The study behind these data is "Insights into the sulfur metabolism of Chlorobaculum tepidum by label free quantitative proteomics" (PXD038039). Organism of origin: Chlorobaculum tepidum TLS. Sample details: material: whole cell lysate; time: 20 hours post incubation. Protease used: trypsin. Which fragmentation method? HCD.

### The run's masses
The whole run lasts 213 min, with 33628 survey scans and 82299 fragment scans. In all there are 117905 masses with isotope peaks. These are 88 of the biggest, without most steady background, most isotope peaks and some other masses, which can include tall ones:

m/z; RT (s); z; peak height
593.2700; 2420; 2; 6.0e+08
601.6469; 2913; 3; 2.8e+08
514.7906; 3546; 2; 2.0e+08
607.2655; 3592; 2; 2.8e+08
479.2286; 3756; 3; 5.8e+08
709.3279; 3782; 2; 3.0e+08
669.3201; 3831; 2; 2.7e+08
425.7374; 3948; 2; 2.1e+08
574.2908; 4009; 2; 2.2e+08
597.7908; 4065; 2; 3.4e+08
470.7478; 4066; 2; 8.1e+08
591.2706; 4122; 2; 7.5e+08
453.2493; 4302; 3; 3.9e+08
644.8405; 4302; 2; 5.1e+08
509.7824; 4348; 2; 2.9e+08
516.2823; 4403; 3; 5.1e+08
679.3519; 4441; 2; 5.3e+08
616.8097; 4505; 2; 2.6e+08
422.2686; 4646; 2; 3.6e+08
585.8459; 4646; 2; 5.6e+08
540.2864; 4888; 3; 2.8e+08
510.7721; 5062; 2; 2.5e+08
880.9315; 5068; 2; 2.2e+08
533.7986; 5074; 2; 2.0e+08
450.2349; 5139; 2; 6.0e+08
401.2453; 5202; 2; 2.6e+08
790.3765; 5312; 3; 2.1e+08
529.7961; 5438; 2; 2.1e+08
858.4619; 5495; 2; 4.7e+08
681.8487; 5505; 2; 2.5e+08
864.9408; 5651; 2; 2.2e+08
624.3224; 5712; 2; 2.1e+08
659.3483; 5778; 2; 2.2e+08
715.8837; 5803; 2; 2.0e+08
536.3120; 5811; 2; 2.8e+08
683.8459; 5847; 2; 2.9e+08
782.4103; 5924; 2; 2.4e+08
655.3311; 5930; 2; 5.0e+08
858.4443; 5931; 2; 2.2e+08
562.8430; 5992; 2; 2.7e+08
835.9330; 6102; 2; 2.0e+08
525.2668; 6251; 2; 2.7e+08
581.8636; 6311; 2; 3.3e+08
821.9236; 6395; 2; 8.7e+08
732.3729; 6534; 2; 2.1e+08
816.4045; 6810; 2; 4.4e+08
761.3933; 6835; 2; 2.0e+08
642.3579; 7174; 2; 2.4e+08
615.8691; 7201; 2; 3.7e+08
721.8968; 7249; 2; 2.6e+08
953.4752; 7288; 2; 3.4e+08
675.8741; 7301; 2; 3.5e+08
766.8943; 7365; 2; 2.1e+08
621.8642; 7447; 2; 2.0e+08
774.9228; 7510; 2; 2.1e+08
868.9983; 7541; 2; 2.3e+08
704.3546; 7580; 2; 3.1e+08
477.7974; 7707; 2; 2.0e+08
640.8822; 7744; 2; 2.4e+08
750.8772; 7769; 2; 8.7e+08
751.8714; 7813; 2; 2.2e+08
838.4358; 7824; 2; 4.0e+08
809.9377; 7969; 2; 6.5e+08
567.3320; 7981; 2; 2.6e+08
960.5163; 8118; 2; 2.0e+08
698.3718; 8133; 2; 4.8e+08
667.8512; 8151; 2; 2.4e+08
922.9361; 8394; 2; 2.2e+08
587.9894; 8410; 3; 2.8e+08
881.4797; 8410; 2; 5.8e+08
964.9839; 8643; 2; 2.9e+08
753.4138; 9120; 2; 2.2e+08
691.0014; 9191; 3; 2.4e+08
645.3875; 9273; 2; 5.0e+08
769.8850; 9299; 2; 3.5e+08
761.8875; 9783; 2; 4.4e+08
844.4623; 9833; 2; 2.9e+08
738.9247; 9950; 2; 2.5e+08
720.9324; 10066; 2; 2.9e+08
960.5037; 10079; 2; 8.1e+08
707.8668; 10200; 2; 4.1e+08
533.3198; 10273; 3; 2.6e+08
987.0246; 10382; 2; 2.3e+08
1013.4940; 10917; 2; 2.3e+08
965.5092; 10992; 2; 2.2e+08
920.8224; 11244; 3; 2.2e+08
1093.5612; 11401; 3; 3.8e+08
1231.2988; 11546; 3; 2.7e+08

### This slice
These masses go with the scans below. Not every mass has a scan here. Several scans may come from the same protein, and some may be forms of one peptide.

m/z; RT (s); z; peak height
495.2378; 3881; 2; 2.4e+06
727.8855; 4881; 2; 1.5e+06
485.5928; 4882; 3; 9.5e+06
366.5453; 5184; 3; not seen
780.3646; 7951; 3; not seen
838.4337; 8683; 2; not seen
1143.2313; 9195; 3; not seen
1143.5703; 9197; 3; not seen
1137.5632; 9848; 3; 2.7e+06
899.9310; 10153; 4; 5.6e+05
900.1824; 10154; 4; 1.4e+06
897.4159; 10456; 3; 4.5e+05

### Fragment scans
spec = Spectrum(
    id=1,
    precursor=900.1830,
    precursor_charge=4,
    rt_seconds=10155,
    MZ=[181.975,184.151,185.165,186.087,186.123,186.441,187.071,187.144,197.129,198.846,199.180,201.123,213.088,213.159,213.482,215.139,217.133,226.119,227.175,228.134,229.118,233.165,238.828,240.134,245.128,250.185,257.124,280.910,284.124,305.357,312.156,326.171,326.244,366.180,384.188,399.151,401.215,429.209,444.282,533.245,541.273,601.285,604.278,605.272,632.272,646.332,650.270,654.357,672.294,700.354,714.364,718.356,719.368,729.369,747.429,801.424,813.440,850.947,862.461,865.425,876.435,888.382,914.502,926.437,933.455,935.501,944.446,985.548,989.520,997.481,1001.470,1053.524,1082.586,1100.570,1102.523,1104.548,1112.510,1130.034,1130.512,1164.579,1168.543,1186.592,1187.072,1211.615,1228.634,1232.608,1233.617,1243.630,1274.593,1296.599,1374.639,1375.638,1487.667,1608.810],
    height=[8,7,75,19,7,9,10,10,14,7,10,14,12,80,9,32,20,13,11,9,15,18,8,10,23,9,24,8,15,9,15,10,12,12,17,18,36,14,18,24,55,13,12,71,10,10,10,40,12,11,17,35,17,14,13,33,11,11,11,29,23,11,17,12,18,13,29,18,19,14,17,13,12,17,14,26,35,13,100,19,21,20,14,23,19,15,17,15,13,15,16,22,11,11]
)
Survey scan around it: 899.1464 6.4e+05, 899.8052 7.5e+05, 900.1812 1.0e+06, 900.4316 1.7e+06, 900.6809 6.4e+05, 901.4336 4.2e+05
Top hit: EIGFREPDGEPFMVELTGDGKQDALFLGM(+15.99)PER as its M+1 isotope [highly likely, 90%]
Matched peaks:
ion	m/z
y3	401.215
y5	605.272
y6	718.356
y7	865.425
y10	1164.579
b8	944.446
b9	1001.470
b10	1130.512
b12	1374.639
b23++	1274.593
y3-NH3	384.188
y5-CH4SO	541.273
y6-CH4SO	654.357
y7-CH4SO	801.424
y9-CH4SO	985.548
y10-CH4SO	1100.570
y11-CH4SO	1228.634
y25-H2O++	1375.638
b4-H2O	429.209
b6-H2O	714.364
b8-H2O	926.437
b10-H2O	1112.510
b13-H2O	1487.667
a2	215.139
a10	1102.523
internal GEP	284.124
internal EPDG	399.151
internal PFMVE	604.278

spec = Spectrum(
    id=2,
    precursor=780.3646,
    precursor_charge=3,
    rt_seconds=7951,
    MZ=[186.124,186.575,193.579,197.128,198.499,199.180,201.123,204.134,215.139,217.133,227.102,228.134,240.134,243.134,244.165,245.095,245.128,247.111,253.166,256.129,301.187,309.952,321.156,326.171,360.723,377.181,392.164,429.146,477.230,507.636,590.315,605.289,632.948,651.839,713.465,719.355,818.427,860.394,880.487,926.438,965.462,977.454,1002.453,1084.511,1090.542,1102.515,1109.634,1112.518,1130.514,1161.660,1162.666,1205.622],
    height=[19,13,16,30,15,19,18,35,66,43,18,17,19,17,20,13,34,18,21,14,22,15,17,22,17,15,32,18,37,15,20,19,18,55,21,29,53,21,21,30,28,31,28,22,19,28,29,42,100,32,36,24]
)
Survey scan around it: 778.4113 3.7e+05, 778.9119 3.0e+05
Top hit: EIGFREPDGEPFM(+15.99)VELTGDGK [highly likely, 90%]
Matched peaks:
ion	m/z
y2	204.134
y5	477.230
y6	590.315
y7	719.355
y8	818.427
y9	965.462
y11++	605.289
b2	243.134
b10	1130.514
y2-H2O	186.124
b8-H2O	926.438
b18-NH3++	1002.453
a2	215.139
a10	1102.515
internal PFM(+15.99)	392.164

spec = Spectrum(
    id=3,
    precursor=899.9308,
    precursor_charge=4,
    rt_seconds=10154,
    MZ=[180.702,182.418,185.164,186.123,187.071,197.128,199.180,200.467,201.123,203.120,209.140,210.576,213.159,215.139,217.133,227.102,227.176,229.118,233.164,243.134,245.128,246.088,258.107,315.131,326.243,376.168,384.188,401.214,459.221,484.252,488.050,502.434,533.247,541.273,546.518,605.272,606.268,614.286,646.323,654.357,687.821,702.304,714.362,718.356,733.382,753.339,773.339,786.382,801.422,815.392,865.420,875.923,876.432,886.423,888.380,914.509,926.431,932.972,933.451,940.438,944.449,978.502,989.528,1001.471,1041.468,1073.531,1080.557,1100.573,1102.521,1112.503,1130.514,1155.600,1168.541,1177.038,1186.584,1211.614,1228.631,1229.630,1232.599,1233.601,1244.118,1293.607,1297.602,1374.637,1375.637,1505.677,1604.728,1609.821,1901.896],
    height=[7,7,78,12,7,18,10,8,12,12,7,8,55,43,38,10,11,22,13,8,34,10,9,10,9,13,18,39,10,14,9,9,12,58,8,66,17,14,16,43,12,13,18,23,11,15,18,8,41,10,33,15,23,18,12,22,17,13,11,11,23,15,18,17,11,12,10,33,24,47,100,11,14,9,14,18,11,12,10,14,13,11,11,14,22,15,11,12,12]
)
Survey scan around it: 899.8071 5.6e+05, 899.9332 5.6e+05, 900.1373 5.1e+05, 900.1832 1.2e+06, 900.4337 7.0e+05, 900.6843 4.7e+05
Top hit: EIGFREPDGEPFMVELTGDGKQDALFLGM(+15.99)PER [highly likely, 90%]
Matched peaks:
ion	m/z
y3	401.214
y5	605.272
y6	718.356
y7	865.420
y8	978.502
y16++	875.923
b2	243.134
b8	944.449
b9	1001.471
b10	1130.514
b11++	614.286
b12	1374.637
b12++	687.821
b13	1505.677
b13++	753.339
y3-NH3	384.188
y4-CH4SO	484.252
y5-CH4SO	541.273
y6-CH4SO	654.357
y7-CH4SO	801.422
y8-CH4SO	914.509
y10-CH4SO	1100.573
y11-CH4SO	1228.631
y25-H2O++	1375.637
b6-H2O	714.362
b8-H2O	926.431
b10-H2O	1112.503
a2	215.139
a10	1102.521
internal QDA	315.131
internal PFM	376.168
y16++ M+1	876.432
y11-CH4SO M+1	1229.630

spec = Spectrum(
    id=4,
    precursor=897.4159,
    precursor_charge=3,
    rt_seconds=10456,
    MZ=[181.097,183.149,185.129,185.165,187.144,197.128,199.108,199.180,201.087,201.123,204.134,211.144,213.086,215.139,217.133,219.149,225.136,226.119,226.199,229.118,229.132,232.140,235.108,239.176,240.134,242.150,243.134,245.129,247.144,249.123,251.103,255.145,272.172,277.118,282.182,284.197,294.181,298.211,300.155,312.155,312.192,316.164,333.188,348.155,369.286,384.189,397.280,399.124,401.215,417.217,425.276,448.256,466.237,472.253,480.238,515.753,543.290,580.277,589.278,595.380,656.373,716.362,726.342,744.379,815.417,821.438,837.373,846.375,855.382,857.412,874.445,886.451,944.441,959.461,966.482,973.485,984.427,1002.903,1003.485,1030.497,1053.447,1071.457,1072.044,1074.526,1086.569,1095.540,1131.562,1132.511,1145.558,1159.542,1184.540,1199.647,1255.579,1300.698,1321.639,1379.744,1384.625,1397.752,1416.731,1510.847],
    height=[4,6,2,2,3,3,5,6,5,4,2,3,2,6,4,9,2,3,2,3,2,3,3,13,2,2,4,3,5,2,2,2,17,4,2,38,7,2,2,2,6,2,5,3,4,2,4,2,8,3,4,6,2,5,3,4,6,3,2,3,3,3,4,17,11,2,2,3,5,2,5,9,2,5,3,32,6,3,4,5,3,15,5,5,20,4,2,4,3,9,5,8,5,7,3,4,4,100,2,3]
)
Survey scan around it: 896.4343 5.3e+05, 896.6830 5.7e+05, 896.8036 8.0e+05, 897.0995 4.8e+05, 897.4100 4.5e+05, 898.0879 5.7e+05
Top hit: AM(+15.99)NRDELLAEFEAISEEYTETGR [highly likely, 90%]
Matched peaks:
ion	m/z
y2	232.140
y3	333.188
y6	726.342
y7	855.382
y8	984.427
y9	1071.457
y10	1184.540
y11	1255.579
y12	1384.625
b7	846.375
b8	959.461
b8++	480.238
b9	1030.497
b9++	515.753
b10	1159.542
b10++	580.277
y3-NH3	316.164
y7-H2O	837.373
y9-H2O	1053.447
b10-CH4SO	1095.540

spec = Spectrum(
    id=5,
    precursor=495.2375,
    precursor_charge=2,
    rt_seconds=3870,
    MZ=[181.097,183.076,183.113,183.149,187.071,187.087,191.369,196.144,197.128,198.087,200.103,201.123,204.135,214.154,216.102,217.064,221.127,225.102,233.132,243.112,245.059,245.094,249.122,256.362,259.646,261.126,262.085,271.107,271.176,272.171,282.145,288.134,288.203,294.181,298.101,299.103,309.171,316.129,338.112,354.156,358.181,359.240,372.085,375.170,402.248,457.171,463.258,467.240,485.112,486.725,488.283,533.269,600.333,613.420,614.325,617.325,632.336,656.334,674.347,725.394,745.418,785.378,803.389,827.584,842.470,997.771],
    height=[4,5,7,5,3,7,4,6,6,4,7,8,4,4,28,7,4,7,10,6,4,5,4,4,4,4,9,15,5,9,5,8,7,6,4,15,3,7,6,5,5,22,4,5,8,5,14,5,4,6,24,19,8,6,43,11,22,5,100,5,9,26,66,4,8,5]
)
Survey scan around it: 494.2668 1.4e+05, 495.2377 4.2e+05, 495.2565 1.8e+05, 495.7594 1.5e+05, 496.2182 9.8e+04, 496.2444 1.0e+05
Top hit: WEGEEAIR [almost certain, 99%]
Matched peaks:
ion	m/z
y2	288.203
y3	359.240
y4	488.283
y5	617.325
y6	674.347
y7	803.389
b2	316.129
y2-NH3	271.176
y6-H2O	656.334
y7-H2O	785.378
a2	288.134
p-NH3++	486.725
internal EG	187.071

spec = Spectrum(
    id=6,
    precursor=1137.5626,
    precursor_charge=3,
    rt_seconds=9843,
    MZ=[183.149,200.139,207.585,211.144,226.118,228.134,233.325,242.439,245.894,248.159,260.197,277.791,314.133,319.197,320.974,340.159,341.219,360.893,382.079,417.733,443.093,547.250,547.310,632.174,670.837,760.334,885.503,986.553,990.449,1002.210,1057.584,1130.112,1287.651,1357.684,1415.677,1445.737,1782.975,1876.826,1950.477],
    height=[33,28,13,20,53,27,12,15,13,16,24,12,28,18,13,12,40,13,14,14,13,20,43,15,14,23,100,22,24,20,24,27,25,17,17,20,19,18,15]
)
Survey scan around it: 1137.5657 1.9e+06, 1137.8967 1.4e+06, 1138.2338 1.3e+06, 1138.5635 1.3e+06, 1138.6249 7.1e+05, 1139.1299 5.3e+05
Top hit: SEPIPDPSGYAAMVVLGGPQSANDATPQITGELK [about even, 60%]; alternatively other [about even, 40%]
Matched peaks:
ion	m/z
y2	260.197
y5	547.310
y8	885.503
y9	986.553
y10	1057.584
y13	1357.684
b3	314.133
b14	1415.677
y13-NH3++	670.837
internal LGG	228.134
internal GGPQ	340.159
internal PSGYAA	547.250

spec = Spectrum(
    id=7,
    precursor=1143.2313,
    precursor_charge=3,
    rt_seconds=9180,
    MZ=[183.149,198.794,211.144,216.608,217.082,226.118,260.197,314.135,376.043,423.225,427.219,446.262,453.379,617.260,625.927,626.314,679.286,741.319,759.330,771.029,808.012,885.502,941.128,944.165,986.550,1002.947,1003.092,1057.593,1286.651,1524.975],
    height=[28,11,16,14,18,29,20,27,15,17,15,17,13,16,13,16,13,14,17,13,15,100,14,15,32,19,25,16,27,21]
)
Top hit: SEPIPDPSGYAAM(+15.99)VVLGGPQSANDATPQITGELK as its M+1 isotope [highly likely, 85%]; alternatively other [less likely, 15%]
Matched peaks:
ion	m/z
y2	260.197
y4	446.262
y8	885.502
y9	986.550
y10	1057.593
y12	1286.651
b2	217.082
b3	314.135
b4	427.219
internal PI-CO	183.149
internal PI	211.144
internal PQ	226.118
internal PIPD	423.225
internal PDPSGY	617.260
internal PQITGE	626.314

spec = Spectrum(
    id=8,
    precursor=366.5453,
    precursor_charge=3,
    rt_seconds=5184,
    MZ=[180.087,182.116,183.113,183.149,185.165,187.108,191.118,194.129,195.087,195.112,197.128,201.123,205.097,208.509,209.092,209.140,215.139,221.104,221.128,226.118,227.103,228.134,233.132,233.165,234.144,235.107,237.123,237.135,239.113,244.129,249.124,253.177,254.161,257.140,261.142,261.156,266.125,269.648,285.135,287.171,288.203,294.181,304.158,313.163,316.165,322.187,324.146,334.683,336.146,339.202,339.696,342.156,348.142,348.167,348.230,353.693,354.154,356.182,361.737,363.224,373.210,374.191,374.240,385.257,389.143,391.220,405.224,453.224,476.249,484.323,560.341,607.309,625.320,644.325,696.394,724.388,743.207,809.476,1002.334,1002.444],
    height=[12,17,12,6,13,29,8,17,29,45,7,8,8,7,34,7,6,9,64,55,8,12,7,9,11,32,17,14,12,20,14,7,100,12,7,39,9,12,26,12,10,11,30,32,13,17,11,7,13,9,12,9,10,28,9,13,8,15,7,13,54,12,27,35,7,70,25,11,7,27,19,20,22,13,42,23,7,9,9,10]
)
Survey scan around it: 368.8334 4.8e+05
Top hit: RPHFSVLNK [almost certain, 99%]
Matched peaks:
ion	m/z
y2	261.156
y3	374.240
y5	560.341
b2	254.161
b3	391.220
b4++	269.648
b5	625.320
b5++	313.163
b6	724.388
y2-NH3	244.129
b2-NH3	237.135
b3-H2O	373.210
b3-NH3	374.191
b3-H2O++	187.108
b5-H2O	607.309
b5-H2O++	304.158
b6-H2O++	353.693
a3	363.224
a6	696.394

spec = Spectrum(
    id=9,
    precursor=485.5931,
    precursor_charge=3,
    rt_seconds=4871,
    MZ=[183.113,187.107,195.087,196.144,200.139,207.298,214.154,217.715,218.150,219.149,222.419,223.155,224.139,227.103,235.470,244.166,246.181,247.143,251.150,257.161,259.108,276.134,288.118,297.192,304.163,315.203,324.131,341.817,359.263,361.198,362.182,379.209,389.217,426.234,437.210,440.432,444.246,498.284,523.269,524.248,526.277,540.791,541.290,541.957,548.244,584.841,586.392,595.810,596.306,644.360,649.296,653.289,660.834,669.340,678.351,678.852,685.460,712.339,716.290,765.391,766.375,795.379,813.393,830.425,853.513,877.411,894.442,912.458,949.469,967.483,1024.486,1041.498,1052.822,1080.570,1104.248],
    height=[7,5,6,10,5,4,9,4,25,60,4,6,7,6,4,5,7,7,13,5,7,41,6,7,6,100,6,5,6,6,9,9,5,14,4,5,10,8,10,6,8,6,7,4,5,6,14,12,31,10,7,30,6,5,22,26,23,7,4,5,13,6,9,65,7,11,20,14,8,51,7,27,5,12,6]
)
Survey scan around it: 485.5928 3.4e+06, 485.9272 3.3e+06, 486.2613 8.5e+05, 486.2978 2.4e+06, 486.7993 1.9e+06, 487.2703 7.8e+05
Top hit: VFQLHGETVEPAK [almost certain, 99%]
Matched peaks:
ion	m/z
y2	218.150
y3	315.203
y4	444.246
y6	644.360
y8	830.425
y9	967.483
y10	1080.570
y10++	540.791
y12++	678.351
b2	247.143
b8	912.458
y2-H2O	200.139
y3-H2O	297.192
y4-H2O	426.234
y8-NH3	813.393
y9-H2O	949.469
y11-H2O++	595.810
y11-NH3++	596.306
y12-H2O++	669.340
b8-H2O	894.442
a2	219.149
internal HG	195.087
internal LH-CO	223.155
internal EP	227.103
internal LH	251.150
internal FQ	276.134
internal GET	288.118
internal HGE	324.131
internal QLH	379.209
internal FQL	389.217
internal FQLH	526.277
y10++ M+1	541.290
y12++ M+1	678.852

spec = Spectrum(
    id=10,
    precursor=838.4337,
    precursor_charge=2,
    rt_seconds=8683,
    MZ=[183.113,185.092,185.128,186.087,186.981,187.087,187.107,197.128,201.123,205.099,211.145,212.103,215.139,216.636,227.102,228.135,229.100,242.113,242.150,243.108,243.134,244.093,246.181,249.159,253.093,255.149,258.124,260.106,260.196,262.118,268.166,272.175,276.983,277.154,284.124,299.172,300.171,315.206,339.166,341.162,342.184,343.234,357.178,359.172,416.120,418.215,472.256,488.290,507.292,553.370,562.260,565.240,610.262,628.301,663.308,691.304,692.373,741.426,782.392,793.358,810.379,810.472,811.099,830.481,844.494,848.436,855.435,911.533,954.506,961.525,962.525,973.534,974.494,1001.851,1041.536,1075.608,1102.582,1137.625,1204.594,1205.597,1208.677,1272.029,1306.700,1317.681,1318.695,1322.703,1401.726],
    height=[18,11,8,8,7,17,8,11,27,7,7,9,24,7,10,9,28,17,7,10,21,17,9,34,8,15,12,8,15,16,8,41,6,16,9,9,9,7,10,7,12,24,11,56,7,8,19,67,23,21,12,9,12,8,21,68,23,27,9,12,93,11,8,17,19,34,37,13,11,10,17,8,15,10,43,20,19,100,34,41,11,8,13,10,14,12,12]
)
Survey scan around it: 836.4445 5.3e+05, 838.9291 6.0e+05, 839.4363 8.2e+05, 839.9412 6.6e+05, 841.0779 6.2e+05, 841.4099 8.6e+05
Top hit: TAWLYSVYGQNFVK [highly likely, 90%]
Matched peaks:
ion	m/z
y2	246.181
y4	507.292
y6	692.373
y7	855.435
y8	954.506
y9	1041.536
y10	1204.594
y11	1317.681
b3	359.172
b4	472.256
b3-H2O	341.162
y10 M+1	1205.597
y11 M+1	1318.695

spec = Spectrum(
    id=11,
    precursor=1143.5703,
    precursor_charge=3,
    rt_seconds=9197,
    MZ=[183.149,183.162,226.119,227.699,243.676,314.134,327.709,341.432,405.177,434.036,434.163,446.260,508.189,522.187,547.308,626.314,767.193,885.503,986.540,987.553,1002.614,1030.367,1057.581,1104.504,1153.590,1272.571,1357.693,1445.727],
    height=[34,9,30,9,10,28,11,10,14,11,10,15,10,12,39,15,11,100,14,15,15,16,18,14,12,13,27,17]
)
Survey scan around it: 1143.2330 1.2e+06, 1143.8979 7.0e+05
Top hit: SEPIPDPSGYAAM(+15.99)VVLGGPQSANDATPQITGELK as its M+2 isotope [about even, 55%]; alternatively other [about even, 45%]
Matched peaks:
ion	m/z
y4	446.260
y5	547.308
y8	885.503
y10	1057.581
y13	1357.693
b3	314.134
internal PQ	226.119
internal PSGY	405.177
internal PQITGE	626.314

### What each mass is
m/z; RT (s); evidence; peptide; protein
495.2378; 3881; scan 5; WEGEEAIR; rfbD
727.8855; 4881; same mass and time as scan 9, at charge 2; VFQLHGETVEPAK; Glutamine amidotransferase, class I (Q8KF20)
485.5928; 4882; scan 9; VFQLHGETVEPAK; Glutamine amidotransferase, class I (Q8KF20)
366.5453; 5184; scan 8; RPHFSVLNK; rfbD
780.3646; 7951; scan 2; EIGFREPDGEPFM(+15.99)VELTGDGK; Glutamine amidotransferase, class I (Q8KF20)
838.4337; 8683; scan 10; TAWLYSVYGQNFVK; rfbD
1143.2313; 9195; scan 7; SEPIPDPSGYAAM(+15.99)VVLGGPQSANDATPQITGELK as its M+1 isotope; Glutamine amidotransferase, class I (Q8KF20)
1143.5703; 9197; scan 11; SEPIPDPSGYAAM(+15.99)VVLGGPQSANDATPQITGELK as its M+2 isotope (uncertain); Glutamine amidotransferase, class I (Q8KF20), if the peptide is right
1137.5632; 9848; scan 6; SEPIPDPSGYAAMVVLGGPQSANDATPQITGELK (uncertain); Glutamine amidotransferase, class I (Q8KF20), if the peptide is right
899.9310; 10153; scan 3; EIGFREPDGEPFMVELTGDGKQDALFLGM(+15.99)PER; Glutamine amidotransferase, class I (Q8KF20)
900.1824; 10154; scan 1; EIGFREPDGEPFMVELTGDGKQDALFLGM(+15.99)PER as its M+1 isotope; Glutamine amidotransferase, class I (Q8KF20)
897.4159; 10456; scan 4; AM(+15.99)NRDELLAEFEAISEEYTETGR; Glutamine amidotransferase, class I (Q8KF20)

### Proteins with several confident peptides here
- Scans 1, 2, 3, 4, 7 and 9: 5 peptides of Glutamine amidotransferase, class I (CT0512, Q8KF20). These scans cover residues 38-71, 108-139, 142-154 and 202-224 of its 239 residues. Scans 6 and 11 may belong here too.
- Scans 5, 8 and 10: 3 peptides of dTDP-4-dehydrorhamnose reductase (rfbD, Q8KFL9). These scans cover residues 131-138, 149-162 and 252-260 of its 292 residues.